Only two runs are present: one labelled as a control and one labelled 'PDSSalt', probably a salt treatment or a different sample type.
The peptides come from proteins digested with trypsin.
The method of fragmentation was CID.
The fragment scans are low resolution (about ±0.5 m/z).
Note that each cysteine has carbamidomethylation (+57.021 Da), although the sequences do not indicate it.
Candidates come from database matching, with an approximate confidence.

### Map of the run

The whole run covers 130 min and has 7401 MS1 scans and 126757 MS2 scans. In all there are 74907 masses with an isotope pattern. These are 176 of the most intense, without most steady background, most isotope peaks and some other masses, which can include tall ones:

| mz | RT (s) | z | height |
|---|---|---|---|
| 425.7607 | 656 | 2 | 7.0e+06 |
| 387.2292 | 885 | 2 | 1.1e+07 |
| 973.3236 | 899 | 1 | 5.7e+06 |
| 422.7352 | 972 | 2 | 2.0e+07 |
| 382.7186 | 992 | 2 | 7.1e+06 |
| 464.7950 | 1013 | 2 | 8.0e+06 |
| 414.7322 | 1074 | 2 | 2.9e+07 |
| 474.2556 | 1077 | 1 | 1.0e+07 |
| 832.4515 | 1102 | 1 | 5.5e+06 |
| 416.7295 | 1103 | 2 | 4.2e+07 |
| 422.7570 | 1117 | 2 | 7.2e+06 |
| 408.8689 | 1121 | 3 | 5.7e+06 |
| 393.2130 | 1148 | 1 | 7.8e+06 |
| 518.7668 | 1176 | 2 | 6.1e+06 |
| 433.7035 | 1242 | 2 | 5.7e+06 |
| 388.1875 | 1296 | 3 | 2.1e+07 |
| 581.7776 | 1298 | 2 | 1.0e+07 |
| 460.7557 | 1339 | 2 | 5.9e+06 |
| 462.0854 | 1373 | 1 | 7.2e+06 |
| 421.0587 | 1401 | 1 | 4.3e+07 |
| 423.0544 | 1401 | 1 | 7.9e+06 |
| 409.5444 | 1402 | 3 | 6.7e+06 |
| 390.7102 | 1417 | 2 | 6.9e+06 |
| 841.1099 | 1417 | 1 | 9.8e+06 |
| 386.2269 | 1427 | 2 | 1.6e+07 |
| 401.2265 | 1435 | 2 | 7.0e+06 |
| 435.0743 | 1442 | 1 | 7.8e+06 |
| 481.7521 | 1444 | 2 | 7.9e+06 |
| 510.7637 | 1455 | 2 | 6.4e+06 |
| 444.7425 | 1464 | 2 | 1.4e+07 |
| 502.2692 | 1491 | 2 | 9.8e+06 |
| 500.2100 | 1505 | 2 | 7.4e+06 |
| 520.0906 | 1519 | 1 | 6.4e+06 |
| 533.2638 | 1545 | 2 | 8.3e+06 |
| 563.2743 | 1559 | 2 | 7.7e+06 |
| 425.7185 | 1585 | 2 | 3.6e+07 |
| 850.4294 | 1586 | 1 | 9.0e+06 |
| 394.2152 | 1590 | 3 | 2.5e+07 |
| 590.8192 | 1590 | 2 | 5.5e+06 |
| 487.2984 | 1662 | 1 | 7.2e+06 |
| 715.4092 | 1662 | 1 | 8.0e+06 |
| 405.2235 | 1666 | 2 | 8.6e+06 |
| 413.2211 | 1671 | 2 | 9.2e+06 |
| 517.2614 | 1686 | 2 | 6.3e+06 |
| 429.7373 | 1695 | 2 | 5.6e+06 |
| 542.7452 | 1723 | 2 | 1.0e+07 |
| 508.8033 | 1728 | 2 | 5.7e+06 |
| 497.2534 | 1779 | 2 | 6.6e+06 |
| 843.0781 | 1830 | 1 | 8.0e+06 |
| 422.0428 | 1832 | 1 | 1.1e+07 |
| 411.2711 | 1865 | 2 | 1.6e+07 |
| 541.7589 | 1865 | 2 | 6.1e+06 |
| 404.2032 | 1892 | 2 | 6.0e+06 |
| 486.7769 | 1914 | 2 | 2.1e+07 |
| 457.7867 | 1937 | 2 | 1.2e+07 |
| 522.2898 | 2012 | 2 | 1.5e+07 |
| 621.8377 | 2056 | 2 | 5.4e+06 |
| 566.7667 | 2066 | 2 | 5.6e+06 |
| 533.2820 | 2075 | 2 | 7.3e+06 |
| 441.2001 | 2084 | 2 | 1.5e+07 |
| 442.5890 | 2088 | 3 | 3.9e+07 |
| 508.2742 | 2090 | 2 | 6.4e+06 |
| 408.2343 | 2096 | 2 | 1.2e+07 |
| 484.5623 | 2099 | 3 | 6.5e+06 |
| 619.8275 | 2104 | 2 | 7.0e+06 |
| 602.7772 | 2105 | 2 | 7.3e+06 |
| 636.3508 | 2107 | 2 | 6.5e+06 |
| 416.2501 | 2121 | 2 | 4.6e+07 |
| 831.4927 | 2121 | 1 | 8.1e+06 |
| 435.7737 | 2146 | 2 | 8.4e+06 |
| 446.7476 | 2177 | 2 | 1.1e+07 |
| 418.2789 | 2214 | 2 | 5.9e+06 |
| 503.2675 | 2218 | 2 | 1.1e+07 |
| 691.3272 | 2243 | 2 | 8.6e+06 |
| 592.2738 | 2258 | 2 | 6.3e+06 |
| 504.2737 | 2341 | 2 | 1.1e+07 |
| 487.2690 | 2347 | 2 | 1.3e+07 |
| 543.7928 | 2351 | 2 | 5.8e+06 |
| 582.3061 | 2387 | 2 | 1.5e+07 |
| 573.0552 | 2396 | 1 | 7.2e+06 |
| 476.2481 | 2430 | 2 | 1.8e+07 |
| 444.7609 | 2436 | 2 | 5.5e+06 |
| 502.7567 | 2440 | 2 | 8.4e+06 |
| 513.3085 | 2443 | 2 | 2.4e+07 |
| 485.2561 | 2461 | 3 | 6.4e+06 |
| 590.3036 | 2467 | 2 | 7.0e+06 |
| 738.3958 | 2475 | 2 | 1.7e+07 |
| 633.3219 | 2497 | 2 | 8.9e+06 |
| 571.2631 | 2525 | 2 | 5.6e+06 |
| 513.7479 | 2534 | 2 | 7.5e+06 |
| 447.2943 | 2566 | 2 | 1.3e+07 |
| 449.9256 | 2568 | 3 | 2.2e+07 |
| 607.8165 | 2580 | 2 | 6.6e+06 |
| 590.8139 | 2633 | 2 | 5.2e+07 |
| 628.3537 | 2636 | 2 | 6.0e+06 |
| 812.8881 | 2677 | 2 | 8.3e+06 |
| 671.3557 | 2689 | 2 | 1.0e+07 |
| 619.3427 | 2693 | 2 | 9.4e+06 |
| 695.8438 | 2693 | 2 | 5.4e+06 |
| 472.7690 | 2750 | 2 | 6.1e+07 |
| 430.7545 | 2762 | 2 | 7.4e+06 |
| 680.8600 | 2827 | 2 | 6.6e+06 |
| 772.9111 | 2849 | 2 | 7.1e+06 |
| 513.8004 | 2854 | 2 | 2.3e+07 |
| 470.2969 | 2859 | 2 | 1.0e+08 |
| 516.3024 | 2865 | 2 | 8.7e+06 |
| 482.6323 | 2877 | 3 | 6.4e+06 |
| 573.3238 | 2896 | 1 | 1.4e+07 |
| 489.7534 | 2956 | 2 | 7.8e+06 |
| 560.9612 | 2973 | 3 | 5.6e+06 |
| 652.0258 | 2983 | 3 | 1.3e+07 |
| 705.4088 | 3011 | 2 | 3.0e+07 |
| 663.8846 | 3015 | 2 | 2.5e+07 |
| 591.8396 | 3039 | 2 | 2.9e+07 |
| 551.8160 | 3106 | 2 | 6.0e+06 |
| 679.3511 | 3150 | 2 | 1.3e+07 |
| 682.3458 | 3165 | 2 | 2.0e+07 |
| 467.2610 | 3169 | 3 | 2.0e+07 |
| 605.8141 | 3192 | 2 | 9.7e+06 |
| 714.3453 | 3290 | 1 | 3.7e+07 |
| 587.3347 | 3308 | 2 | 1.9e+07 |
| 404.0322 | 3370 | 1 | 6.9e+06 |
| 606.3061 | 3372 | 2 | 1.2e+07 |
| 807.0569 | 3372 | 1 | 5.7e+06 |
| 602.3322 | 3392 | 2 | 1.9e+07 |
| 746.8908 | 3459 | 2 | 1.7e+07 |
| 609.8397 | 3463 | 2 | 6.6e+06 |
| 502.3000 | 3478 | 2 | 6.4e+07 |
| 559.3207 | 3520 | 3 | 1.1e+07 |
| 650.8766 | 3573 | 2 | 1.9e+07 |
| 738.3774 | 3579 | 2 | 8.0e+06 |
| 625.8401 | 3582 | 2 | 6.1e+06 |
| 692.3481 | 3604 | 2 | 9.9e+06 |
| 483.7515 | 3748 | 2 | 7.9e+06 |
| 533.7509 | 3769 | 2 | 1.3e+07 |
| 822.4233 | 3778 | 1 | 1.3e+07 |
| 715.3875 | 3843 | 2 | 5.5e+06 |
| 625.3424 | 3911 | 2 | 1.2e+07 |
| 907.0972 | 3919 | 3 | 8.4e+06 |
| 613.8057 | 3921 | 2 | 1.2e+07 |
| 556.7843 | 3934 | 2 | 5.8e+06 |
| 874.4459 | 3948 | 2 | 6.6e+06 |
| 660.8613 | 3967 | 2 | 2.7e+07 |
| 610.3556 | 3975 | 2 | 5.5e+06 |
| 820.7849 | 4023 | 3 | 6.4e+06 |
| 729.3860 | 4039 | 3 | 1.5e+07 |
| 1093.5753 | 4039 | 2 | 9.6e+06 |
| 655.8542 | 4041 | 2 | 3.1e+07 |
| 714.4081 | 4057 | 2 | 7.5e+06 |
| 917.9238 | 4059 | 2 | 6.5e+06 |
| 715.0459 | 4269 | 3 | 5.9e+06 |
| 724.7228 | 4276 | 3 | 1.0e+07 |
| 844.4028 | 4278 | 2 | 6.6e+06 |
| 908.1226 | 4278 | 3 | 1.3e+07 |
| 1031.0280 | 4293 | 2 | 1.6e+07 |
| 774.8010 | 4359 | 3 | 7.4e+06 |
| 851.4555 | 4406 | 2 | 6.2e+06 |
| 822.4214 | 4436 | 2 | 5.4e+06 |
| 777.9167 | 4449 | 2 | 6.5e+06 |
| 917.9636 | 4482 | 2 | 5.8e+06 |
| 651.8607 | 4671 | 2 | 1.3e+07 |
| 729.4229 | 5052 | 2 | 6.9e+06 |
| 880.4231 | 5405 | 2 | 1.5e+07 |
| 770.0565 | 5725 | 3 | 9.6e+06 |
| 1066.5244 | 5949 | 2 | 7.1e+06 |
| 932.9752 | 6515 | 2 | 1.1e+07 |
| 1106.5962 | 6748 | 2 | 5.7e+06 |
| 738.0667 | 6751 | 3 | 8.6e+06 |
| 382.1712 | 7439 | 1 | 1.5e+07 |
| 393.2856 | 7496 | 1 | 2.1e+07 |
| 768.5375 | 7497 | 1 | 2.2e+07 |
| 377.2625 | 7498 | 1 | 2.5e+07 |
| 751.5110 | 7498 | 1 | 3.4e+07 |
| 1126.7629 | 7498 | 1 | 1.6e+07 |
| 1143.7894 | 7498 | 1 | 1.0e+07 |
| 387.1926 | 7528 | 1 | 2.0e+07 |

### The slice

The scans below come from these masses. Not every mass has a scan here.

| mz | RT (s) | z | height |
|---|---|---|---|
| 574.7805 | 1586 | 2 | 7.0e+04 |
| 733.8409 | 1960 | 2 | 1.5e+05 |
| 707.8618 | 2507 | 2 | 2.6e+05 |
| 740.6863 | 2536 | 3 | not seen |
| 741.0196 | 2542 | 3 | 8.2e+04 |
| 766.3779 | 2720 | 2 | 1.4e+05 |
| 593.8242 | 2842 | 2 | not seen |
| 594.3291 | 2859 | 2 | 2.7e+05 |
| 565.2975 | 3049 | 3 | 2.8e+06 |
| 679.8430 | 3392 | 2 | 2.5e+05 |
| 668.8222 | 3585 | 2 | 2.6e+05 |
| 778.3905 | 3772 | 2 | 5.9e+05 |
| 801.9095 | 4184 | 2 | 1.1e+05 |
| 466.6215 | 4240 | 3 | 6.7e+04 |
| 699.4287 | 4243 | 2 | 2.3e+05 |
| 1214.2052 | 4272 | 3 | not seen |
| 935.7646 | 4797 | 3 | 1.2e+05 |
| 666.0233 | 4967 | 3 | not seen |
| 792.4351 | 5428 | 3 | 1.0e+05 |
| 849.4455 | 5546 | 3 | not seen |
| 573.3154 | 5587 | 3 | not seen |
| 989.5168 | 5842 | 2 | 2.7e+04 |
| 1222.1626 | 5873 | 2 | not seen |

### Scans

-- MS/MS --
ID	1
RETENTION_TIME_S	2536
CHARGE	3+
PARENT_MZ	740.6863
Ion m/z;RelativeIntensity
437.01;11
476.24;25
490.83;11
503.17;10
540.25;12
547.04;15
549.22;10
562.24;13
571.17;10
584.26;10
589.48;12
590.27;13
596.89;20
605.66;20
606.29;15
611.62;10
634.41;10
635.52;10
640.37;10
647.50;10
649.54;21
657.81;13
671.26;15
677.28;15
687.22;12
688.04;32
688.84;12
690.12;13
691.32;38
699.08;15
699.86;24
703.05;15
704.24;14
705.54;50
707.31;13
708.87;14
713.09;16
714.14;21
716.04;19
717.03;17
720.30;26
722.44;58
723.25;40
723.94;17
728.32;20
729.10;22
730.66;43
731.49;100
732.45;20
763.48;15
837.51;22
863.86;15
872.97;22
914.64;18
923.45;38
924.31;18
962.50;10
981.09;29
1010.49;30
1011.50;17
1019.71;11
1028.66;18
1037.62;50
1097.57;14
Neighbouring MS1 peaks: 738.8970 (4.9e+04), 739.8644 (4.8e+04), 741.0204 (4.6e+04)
First choice: ATHGTGDGSTIVISCSEATDIK, 90%
Matched peaks: 476.24 y4; 763.48 y7; 923.45 y8; 1010.49 y9; 640.37 b7; 1097.57 b12; 549.22 b12++; 649.54 b14++; 837.51 b17++; 872.97 b18++; 981.09 b20++; 1037.62 b21++; 924.31 y8 13C; 1011.50 y9 13C

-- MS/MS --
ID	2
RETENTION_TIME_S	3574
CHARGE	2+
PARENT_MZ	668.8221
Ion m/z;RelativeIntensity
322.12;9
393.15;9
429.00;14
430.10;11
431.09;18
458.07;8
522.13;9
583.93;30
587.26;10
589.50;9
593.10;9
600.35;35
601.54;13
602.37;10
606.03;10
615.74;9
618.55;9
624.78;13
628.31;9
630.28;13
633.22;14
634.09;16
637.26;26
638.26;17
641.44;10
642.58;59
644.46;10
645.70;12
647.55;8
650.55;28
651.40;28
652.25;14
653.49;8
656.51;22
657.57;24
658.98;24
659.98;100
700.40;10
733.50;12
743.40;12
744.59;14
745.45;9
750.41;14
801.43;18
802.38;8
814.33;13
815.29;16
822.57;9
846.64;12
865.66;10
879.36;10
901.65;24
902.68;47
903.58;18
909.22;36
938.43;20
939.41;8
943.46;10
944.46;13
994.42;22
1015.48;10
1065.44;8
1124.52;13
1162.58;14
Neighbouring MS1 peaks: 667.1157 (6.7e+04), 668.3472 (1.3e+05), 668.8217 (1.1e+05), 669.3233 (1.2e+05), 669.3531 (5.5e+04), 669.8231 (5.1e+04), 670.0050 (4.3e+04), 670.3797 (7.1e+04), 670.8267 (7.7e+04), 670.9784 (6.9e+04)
First choice: GLTADEIDEAFR, 99%
Matched peaks: 322.12 y2; 393.15 y3; 522.13 y4; 637.26 y5; 750.41 y6; 879.36 y7; 994.42 y8; 1065.44 y9; 583.93 y10++; 458.07 b5; 587.26 b6; 700.40 b7; 815.29 b8; 944.46 b9; 1015.48 b10; 1162.58 b11; 659.98 parent-H2O++

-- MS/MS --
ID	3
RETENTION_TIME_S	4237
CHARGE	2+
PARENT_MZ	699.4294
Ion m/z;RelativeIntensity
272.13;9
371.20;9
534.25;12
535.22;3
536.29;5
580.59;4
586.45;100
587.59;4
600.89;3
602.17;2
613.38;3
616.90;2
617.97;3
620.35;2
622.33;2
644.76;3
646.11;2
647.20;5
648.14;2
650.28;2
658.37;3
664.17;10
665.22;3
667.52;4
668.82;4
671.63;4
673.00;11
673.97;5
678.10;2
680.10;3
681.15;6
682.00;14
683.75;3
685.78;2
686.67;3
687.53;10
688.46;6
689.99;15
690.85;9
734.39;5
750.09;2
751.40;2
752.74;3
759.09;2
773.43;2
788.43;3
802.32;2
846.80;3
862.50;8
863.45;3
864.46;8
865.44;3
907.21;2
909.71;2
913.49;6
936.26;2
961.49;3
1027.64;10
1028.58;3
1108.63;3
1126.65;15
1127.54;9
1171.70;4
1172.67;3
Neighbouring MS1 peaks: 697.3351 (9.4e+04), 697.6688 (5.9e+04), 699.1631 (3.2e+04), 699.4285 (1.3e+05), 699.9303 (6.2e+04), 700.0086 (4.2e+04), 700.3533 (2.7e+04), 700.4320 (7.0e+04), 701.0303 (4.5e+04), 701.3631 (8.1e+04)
First choice: LLPLVQSIYVPR, 99%
Matched peaks: 272.13 y2; 371.20 y3; 534.25 y4; 862.50 y7; 961.49 y8; 1171.70 y10; 586.45 y10++; 536.29 b5; 664.17 b6; 751.40 b7; 864.46 b8; 1027.64 b9; 1126.65 b10; 1108.63 b10-H2O; 535.22 y4 13C; 665.22 b6 13C; 863.45 y7 13C; 865.44 b8 13C; 1028.58 b9 13C; 1127.54 b10 13C; 1172.67 y10 13C

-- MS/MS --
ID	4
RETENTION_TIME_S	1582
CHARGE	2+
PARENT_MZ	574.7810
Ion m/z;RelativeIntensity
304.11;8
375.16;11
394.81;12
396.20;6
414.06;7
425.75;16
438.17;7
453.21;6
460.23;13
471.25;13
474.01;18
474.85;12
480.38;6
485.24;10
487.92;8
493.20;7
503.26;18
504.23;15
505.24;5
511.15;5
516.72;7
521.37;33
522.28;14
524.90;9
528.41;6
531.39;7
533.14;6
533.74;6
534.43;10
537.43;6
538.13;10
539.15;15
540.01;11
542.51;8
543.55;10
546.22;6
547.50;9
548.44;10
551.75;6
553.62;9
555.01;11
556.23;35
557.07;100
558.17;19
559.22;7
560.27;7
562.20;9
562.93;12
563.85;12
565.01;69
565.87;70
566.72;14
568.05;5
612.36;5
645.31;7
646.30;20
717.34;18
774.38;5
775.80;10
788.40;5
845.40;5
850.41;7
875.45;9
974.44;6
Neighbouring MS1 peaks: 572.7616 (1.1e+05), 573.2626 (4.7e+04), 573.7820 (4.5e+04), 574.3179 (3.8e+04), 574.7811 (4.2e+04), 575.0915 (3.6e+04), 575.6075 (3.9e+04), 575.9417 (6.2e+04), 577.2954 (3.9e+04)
First choice: SSVSAAAAEAER, 99%
Matched peaks: 304.11 y2; 375.16 y3; 504.23 y4; 646.30 y6; 717.34 y7; 788.40 y8; 394.81 y8++; 875.45 y9; 438.17 y9++; 531.39 y11++; 503.26 b6; 645.31 b8; 774.38 b9; 845.40 b10; 485.24 b6-H2O; 556.23 b7-H2O; 565.87 parent-H2O++; 505.24 y4 13C

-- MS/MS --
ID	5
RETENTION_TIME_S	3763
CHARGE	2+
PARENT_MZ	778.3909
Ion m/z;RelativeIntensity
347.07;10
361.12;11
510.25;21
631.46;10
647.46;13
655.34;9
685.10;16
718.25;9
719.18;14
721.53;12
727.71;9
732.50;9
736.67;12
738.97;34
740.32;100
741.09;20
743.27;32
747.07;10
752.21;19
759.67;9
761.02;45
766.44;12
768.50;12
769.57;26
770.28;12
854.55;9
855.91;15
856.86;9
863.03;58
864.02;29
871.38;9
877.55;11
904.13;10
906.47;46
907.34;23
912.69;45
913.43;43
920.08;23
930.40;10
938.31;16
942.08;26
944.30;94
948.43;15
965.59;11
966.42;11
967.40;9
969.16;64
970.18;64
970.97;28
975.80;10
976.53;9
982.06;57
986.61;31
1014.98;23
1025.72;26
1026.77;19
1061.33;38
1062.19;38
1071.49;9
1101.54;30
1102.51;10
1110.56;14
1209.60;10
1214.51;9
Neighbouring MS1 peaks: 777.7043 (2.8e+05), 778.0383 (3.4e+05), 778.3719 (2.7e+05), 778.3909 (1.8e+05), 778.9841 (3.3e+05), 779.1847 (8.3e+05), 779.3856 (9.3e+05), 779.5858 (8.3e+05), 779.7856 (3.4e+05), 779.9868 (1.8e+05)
First choice: LNNLDDTFLYATR, 90%
Matched peaks: 347.07 y3; 510.25 y4; 871.38 y7; 986.61 y8; 1101.54 y9; 1214.51 y10; 1209.60 b10; 768.50 b7-H2O; 769.57 parent-H2O++; 1102.51 y9 13C

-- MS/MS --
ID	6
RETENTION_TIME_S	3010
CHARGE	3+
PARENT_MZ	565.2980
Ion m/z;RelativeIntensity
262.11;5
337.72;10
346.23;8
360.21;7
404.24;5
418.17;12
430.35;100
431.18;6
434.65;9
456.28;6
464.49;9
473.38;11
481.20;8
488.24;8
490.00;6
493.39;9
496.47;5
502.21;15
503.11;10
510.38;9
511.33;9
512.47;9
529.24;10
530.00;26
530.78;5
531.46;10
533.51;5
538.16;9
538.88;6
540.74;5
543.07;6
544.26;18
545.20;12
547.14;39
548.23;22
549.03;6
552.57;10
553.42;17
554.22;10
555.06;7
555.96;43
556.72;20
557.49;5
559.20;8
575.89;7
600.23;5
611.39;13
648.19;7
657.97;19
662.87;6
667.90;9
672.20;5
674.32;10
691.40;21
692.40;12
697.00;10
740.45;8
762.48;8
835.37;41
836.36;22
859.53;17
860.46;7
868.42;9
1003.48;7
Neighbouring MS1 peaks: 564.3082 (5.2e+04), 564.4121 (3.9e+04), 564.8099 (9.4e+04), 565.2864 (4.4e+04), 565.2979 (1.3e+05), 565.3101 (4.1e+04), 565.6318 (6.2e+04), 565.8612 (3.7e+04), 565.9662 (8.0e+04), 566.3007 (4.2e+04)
First choice: IKDEEGYPAFALVNK, 80%; else IKDEEGYPAFAIVNK, 15%
Leucine and isoleucine cannot be told apart here.
Matched peaks (first sequence): 360.21 y3; 473.38 y4; 544.26 y5; 691.40 y6; 346.23 y6++; 762.48 y7; 859.53 y8; 430.35 y8++; 672.20 b6; 835.37 b7; 418.17 b7++; 1003.48 b9; 502.21 b9++; 575.89 b10++; 611.39 b11++; 667.90 b12++; 456.28 y4-NH3; 493.39 b9-H2O++; 692.40 y6 13C; 836.36 b7 13C; 860.46 y8 13C

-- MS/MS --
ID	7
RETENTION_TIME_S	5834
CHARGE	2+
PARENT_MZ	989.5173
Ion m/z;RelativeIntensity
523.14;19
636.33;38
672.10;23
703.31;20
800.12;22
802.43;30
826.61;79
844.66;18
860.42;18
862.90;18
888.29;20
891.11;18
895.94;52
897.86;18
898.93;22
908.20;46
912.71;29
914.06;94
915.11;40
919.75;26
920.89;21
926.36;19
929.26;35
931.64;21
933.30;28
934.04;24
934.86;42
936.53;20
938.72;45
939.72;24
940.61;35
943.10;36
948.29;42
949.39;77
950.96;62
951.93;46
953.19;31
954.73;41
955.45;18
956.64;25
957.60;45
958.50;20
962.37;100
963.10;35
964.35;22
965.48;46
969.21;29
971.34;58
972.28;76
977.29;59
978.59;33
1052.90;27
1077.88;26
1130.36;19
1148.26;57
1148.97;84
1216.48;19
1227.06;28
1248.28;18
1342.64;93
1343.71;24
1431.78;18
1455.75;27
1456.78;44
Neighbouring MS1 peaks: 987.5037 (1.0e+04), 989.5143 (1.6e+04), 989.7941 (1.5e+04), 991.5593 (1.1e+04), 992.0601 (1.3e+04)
First choice: [Gln->pyro-Glu]-QSGAPVLPDLEAAQAWLTK, 50%
Matched peaks: 888.29 y8; 1342.64 y12; 672.10 y12++; 1455.75 y13; 826.61 y15++; 934.04 y18++; 523.14 b6; 636.33 b7; 1431.78 b15; 1343.71 y12 13C

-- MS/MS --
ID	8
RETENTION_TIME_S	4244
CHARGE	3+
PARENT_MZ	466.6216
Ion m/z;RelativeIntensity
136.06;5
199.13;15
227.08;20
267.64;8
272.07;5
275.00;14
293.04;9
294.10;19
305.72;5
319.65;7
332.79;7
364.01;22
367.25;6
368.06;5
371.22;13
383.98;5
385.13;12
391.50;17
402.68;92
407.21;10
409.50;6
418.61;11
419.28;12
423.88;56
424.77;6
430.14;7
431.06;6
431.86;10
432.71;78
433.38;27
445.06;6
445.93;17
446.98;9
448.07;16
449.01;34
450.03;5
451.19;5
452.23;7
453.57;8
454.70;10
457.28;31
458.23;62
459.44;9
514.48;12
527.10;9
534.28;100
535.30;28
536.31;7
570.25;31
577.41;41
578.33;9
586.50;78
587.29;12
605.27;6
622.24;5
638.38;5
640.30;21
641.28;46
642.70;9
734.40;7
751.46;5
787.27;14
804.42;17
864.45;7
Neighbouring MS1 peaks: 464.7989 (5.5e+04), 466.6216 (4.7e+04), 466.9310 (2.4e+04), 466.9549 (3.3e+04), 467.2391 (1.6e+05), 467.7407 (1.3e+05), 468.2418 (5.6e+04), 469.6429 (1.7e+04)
The same neutral mass as scan 3, in a different charge state and at about the same time. The peaks in common include that scan's b7, b8, y2, y3, y4 and y10++.
First choice: LLPLVQSIYVPR, 99%
Matched peaks: 272.07 y2; 371.22 y3; 534.28 y4; 267.64 y4++; 734.40 y6; 431.86 y7++; 586.50 y10++; 642.70 y11++; 227.08 b2; 332.79 b6++; 751.46 b7; 864.45 b8; 432.71 b8++; 514.48 b9++; 419.28 b4-H2O; 423.88 b8-H2O++; 199.13 a2; 136.06 immonium Y; 535.30 y4 13C

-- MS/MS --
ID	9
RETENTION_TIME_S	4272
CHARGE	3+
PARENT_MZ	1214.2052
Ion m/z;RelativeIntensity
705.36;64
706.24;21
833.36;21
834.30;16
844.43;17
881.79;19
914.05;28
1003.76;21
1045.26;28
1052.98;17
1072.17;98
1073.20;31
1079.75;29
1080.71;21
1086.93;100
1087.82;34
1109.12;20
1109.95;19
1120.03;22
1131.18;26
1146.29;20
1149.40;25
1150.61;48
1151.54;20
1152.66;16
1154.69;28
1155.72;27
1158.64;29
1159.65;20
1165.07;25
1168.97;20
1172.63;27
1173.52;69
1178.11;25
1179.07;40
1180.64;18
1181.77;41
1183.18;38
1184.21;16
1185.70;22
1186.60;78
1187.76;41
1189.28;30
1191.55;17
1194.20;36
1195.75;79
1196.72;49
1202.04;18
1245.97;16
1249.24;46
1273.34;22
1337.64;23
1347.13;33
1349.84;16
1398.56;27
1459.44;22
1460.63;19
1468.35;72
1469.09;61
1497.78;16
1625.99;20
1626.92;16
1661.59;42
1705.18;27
First choice: MFIQEESAFAHNEVEEITAGGEASNDQPSMASGR isolated at M+1, 85%
Matched peaks: 705.36 y7; 833.36 y8; 1149.40 y11; 1154.69 b10; 881.79 b15++; 1146.29 b21++; 1245.97 b23++; 1468.35 b27++; 1625.99 b30++; 1661.59 b31++; 1705.18 b32++; 1337.64 b25-H2O++; 706.24 y7 13C

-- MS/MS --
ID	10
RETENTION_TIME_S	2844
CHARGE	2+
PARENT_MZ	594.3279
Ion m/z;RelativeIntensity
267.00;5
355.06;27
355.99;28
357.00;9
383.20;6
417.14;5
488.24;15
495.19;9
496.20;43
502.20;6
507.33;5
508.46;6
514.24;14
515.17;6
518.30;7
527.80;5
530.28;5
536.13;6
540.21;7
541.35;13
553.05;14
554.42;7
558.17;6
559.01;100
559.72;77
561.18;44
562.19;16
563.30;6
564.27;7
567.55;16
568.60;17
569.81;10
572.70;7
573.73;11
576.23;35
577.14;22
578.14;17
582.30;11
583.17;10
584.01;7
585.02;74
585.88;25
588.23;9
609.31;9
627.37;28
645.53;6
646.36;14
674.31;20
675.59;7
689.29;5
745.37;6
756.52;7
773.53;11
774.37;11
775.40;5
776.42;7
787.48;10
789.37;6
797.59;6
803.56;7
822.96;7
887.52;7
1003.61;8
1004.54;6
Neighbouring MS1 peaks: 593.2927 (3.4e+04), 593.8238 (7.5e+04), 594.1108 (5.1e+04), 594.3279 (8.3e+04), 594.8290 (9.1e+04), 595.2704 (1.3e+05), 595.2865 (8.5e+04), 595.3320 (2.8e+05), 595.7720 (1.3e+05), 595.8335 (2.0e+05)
First choice: GLELQSAAELR isolated at M+1, 90%
Matched peaks: 417.14 y3; 488.24 y4; 646.36 y6; 774.37 y7; 887.52 y8; 541.35 b5; 585.02 parent-H2O++; 775.40 y7 13C

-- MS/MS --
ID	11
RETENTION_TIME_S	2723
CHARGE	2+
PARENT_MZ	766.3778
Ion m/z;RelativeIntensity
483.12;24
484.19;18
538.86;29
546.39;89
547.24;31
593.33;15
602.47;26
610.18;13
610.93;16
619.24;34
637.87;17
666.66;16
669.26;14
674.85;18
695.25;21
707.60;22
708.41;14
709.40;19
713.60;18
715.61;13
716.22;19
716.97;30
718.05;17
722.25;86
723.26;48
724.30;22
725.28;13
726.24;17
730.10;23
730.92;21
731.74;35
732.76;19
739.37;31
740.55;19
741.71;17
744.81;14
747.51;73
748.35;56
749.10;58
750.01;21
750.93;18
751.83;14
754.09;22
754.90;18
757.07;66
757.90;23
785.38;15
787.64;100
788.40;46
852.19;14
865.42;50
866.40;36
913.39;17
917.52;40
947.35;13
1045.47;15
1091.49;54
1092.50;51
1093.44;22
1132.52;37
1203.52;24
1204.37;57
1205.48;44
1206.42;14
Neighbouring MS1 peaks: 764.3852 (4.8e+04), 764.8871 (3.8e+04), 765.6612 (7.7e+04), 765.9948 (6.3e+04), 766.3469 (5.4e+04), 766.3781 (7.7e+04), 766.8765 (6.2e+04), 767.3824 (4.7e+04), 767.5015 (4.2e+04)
First choice: AWAASQGIQSEDLR, 99%
Matched peaks: 619.24 y5; 747.51 y6; 917.52 y8; 1045.47 y9; 1132.52 y10; 1203.52 y11; 637.87 y12++; 785.38 b8; 913.39 b9; 757.07 parent-H2O++

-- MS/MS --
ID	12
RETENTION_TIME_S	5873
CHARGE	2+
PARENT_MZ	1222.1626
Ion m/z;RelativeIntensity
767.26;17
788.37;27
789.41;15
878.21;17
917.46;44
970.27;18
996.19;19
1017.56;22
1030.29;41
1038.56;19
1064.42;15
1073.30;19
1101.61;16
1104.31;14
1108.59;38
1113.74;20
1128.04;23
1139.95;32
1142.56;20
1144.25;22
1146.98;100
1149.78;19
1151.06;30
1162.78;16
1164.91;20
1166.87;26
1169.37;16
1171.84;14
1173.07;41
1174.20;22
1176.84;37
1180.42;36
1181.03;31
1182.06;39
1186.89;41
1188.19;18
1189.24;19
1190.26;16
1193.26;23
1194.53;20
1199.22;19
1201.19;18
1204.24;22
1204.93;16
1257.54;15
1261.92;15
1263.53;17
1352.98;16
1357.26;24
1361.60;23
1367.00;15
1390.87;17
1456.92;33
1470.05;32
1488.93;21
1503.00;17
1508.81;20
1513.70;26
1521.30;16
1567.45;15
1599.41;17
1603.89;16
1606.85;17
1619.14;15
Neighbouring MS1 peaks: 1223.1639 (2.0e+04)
First choice: DVLALASLEVDLSSIEPGSTVTVK, 60%
Matched peaks: 788.37 y8; 917.46 y9; 1030.29 y10; 1513.70 y15-H2O; 1108.59 b11-H2O; 789.41 y8 13C

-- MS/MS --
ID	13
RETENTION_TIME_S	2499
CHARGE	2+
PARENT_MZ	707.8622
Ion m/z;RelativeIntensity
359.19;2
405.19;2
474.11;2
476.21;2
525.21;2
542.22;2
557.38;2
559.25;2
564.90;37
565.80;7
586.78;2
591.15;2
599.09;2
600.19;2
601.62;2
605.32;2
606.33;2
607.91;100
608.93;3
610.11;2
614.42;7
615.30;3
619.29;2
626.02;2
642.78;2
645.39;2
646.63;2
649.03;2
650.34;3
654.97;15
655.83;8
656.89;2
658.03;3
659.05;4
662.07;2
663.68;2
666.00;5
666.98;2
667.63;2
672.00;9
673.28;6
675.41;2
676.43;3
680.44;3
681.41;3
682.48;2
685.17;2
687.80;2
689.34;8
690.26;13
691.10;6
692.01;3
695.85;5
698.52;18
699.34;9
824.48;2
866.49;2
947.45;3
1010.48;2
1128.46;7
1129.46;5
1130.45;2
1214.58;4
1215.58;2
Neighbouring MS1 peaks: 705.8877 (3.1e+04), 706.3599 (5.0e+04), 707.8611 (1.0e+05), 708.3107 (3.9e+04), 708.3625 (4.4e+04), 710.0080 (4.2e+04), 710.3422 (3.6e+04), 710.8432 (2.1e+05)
First choice: SIPVADQLDASGNK, 90%
Matched peaks: 476.21 y5; 591.15 y6; 947.45 y9; 559.25 y11++; 1214.58 y12; 607.91 y12++; 698.52 parent-H2O++; 1215.58 y12 13C

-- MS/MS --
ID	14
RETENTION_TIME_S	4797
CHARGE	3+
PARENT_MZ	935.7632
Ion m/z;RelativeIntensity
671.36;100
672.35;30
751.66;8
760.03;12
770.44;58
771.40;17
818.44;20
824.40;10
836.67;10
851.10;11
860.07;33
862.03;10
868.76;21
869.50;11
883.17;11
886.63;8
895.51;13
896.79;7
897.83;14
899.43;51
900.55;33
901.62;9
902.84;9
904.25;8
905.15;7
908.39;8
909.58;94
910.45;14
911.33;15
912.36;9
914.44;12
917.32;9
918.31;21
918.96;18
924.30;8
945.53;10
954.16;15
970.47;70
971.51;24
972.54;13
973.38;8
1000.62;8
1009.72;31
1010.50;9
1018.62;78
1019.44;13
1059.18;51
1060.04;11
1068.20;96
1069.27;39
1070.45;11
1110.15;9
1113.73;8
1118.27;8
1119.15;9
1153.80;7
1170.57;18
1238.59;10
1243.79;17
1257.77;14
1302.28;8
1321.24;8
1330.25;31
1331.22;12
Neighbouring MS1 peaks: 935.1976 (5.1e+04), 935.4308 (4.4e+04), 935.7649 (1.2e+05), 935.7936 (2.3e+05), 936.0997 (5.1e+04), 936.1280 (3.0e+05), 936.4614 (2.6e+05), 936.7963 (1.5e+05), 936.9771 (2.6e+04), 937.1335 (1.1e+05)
First choice: VHETGDVSLMPDVSVDLVSNMMEDGK isolated at M+1, 70%
Matched peaks: 824.40 y7; 911.33 y8; 1238.59 y11; 868.76 y16++; 1113.73 b21++; 1243.79 b23++; 912.36 y8 13C

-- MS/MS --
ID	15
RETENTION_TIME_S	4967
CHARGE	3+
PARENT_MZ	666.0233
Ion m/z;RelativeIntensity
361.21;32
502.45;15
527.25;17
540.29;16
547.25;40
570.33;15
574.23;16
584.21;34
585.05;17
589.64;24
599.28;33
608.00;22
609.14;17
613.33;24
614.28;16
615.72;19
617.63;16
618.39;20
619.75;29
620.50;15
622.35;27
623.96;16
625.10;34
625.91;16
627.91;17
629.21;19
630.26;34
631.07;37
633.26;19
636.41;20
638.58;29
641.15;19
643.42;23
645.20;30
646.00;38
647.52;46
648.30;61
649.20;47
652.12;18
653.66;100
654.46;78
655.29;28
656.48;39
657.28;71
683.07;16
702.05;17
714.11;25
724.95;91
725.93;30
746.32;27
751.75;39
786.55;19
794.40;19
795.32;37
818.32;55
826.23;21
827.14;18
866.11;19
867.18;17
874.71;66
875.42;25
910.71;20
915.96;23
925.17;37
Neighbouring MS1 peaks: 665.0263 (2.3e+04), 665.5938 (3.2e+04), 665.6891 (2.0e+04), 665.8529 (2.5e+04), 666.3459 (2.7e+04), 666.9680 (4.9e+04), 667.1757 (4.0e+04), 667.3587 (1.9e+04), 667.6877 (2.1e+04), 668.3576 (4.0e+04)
First choice: QSGAPVLPDLEAAQAWLTK isolated at M+1, 85%
Matched peaks: 361.21 y3; 547.25 y4; 618.39 y5; 746.32 y6; 540.29 b6; 724.95 b15++; 818.32 b16++; 874.71 b17++; 925.17 b18++

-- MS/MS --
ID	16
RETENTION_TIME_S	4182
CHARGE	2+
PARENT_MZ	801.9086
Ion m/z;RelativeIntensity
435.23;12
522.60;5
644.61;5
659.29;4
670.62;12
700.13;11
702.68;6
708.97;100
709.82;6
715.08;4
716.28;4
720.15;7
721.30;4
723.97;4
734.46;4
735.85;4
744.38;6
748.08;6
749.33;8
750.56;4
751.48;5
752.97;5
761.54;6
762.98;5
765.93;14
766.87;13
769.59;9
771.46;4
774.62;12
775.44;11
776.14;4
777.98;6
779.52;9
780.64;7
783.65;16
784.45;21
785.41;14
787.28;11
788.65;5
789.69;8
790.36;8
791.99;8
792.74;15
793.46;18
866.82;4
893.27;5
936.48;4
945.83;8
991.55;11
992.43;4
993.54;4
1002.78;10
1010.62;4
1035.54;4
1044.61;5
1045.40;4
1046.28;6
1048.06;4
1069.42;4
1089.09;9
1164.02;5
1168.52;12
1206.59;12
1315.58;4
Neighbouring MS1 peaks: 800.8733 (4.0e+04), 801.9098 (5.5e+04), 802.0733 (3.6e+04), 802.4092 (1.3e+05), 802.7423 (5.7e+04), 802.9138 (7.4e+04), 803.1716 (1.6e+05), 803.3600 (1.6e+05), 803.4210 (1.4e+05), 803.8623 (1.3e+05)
First choice: DAPLSQNDDLVFLR, 99%
Matched peaks: 435.23 y3; 991.55 y8; 1206.59 y10; 708.97 y12++; 1069.42 b10; 1168.52 b11; 1315.58 b12; 792.74 parent-H2O++; 992.43 y8 13C

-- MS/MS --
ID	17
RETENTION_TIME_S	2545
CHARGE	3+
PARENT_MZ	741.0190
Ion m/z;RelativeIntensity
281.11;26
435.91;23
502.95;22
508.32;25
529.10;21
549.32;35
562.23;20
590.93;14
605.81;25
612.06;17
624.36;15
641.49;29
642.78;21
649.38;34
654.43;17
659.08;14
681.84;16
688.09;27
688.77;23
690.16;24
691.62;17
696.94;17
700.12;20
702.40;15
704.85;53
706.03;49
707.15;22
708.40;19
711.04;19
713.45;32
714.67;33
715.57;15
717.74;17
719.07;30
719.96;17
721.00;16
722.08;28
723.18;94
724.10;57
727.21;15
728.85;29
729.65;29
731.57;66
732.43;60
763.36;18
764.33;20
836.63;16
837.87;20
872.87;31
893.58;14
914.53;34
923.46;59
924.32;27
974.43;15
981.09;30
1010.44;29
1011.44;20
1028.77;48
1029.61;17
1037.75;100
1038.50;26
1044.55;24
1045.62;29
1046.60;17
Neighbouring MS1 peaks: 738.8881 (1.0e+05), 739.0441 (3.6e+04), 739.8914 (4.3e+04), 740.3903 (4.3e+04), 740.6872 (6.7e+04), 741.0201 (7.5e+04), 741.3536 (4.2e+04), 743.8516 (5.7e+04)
First choice: ATHGTGDGSTIVISCSEATDIK isolated at M+1, 99%
Matched peaks: 763.36 y7; 923.46 y8; 1010.44 y9; 612.06 y11++; 719.07 y13++; 549.32 b12++; 605.81 b13++; 649.38 b14++; 872.87 b18++; 981.09 b20++; 1037.75 b21++; 914.53 b19-H2O++; 924.32 y8 13C; 1011.44 y9 13C

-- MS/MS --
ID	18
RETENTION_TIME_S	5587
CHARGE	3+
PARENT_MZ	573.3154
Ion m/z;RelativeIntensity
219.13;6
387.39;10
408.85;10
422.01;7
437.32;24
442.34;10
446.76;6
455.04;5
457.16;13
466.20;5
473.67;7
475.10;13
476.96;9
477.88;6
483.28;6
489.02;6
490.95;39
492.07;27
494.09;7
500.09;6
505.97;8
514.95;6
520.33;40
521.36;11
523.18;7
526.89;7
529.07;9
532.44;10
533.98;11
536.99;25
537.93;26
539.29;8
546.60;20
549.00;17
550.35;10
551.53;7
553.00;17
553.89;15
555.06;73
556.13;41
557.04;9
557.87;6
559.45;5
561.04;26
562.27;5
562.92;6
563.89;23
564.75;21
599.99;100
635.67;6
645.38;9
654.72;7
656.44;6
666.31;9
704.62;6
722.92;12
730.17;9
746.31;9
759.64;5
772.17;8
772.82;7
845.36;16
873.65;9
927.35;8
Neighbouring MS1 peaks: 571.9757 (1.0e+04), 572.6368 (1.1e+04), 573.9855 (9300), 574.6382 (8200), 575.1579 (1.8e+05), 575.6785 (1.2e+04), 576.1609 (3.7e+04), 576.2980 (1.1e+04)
First choice: GAMFLPEVPFEILVR, 95%
Matched peaks: 387.39 y3; 873.65 y7; 437.32 y7++; 599.99 y10++; 656.44 y11++; 730.17 y12++; 520.33 b5; 746.31 b7; 845.36 b8; 666.31 b12++; 722.92 b13++; 521.36 b5 13C

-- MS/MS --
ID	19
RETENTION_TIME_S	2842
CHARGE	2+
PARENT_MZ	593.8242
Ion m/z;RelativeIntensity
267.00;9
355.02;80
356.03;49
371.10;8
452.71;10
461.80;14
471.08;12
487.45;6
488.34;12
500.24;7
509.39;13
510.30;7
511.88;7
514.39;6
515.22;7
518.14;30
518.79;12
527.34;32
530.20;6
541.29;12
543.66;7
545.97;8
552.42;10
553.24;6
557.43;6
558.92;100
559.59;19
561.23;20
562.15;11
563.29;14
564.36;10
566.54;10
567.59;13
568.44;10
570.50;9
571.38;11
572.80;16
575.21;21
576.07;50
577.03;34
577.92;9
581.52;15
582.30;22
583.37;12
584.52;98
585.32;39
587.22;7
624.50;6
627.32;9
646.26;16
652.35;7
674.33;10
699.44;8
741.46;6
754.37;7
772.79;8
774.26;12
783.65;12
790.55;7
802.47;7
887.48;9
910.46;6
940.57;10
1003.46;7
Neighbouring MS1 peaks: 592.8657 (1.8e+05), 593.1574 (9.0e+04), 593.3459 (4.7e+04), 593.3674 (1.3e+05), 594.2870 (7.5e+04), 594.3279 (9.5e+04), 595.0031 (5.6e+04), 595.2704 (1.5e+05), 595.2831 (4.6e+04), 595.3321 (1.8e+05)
First choice: GLELQSAAELR, 60%
Matched peaks: 488.34 y4; 558.92 y5; 646.26 y6; 774.26 y7; 887.48 y8; 541.29 b5; 699.44 b7; 471.08 y4-NH3; 584.52 parent-H2O++

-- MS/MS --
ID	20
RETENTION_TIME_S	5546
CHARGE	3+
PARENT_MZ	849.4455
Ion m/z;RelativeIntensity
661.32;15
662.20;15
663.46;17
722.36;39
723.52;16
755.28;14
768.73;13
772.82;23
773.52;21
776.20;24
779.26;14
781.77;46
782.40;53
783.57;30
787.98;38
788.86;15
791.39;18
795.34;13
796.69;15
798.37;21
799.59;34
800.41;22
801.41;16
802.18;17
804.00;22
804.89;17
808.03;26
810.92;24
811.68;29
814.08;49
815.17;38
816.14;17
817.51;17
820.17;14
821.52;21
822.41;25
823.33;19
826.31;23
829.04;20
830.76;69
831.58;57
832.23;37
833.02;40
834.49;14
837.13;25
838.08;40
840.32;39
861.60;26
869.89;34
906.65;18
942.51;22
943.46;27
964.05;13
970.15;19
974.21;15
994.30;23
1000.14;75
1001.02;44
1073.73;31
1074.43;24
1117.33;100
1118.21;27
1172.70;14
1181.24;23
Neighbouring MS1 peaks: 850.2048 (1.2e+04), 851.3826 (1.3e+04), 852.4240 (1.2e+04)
First choice: LAQSFDYNYGDFIPILRPFLR isolated at M+1, 85%
Matched peaks: 722.36 y12++; 804.00 y13++; 942.51 y15++; 1000.14 y16++; 1073.73 y17++; 1117.33 y18++; 1181.24 y19++; 787.98 y19+++

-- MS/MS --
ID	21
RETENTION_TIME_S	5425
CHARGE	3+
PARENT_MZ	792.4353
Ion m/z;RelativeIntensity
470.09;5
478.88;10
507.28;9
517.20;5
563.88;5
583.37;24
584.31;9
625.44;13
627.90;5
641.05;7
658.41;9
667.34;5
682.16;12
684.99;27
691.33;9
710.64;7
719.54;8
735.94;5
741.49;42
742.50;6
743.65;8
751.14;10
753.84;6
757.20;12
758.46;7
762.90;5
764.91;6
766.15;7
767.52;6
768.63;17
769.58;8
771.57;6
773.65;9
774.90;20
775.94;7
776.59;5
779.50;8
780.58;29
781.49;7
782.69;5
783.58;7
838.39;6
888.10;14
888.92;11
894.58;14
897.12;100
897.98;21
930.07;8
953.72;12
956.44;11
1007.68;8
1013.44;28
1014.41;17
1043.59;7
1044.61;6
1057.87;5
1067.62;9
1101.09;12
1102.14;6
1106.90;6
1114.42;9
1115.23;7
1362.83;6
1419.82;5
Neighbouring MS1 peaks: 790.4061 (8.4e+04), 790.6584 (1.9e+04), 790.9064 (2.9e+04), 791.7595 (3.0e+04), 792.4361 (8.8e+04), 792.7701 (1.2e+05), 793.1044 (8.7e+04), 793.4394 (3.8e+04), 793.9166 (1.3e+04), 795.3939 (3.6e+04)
First choice: LQDLLPTIINQLGPDNLDNLR, 99%
Matched peaks: 517.20 y4; 956.44 y8; 478.88 y8++; 1013.44 y9; 507.28 y9++; 563.88 y10++; 627.90 y11++; 684.99 y12++; 741.49 y13++; 897.12 y16++; 953.72 y17++; 1067.62 y19++; 583.37 b5; 894.58 b8; 1007.68 b9; 625.44 b11++; 1362.83 b12; 682.16 b12++; 1419.82 b13; 710.64 b13++; 930.07 b17++; 1101.09 b20++; 888.10 y16-H2O++; 584.31 b5 13C; 1014.41 y9 13C

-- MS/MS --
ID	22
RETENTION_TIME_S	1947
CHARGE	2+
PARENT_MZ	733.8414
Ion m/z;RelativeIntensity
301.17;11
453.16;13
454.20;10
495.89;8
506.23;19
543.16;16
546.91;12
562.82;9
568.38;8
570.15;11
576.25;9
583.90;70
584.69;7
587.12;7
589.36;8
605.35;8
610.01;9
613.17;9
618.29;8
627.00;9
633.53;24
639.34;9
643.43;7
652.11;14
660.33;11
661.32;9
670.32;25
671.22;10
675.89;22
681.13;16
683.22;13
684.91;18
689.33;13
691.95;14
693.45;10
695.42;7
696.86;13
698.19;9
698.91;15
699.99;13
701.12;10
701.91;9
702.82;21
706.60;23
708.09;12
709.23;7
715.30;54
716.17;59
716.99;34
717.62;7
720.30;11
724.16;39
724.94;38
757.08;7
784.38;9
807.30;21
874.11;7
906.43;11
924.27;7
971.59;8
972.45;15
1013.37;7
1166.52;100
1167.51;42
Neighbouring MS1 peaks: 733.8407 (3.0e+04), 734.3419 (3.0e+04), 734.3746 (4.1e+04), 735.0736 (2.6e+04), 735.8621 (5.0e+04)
First choice: SNVPYVSDGAQSDK, 90%
Matched peaks: 605.35 y6; 720.30 y7; 807.30 y8; 906.43 y9; 1166.52 y11; 583.90 y11++; 633.53 y12++; 301.17 b3; 660.33 b6; 587.12 y6-H2O; 543.16 b5-H2O; 643.43 b6-NH3; 972.45 b10-H2O; 1167.51 y11 13C

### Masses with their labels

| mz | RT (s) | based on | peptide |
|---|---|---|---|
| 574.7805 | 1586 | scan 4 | SSVSAAAAEAER |
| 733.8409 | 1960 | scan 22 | SNVPYVSDGAQSDK |
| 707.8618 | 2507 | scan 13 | SIPVADQLDASGNK |
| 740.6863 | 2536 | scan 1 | ATHGTGDGSTIVISCSEATDIK |
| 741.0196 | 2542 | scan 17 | ATHGTGDGSTIVISCSEATDIK isolated at M+1 |
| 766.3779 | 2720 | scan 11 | AWAASQGIQSEDLR |
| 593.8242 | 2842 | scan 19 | GLELQSAAELR (uncertain) |
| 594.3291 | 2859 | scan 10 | GLELQSAAELR isolated at M+1 |
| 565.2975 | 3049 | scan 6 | IKDEEGYPAFALVNK (I or L uncertain) |
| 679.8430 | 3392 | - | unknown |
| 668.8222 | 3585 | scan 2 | GLTADEIDEAFR |
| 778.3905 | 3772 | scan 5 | LNNLDDTFLYATR |
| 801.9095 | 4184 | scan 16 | DAPLSQNDDLVFLR |
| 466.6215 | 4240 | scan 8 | LLPLVQSIYVPR |
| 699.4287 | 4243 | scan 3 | LLPLVQSIYVPR |
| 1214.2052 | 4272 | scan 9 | MFIQEESAFAHNEVEEITAGGEASNDQPSMASGR isolated at M+1 |
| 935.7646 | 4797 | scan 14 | VHETGDVSLMPDVSVDLVSNMMEDGK isolated at M+1 (uncertain) |
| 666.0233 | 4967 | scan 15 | QSGAPVLPDLEAAQAWLTK isolated at M+1 |
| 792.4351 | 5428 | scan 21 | LQDLLPTIINQLGPDNLDNLR |
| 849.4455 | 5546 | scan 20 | LAQSFDYNYGDFIPILRPFLR isolated at M+1 |
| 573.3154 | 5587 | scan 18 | GAMFLPEVPFEILVR |
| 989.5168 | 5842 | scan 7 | [Gln->pyro-Glu]-QSGAPVLPDLEAAQAWLTK (uncertain) |
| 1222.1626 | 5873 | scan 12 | DVLALASLEVDLSSIEPGSTVTVK (uncertain) |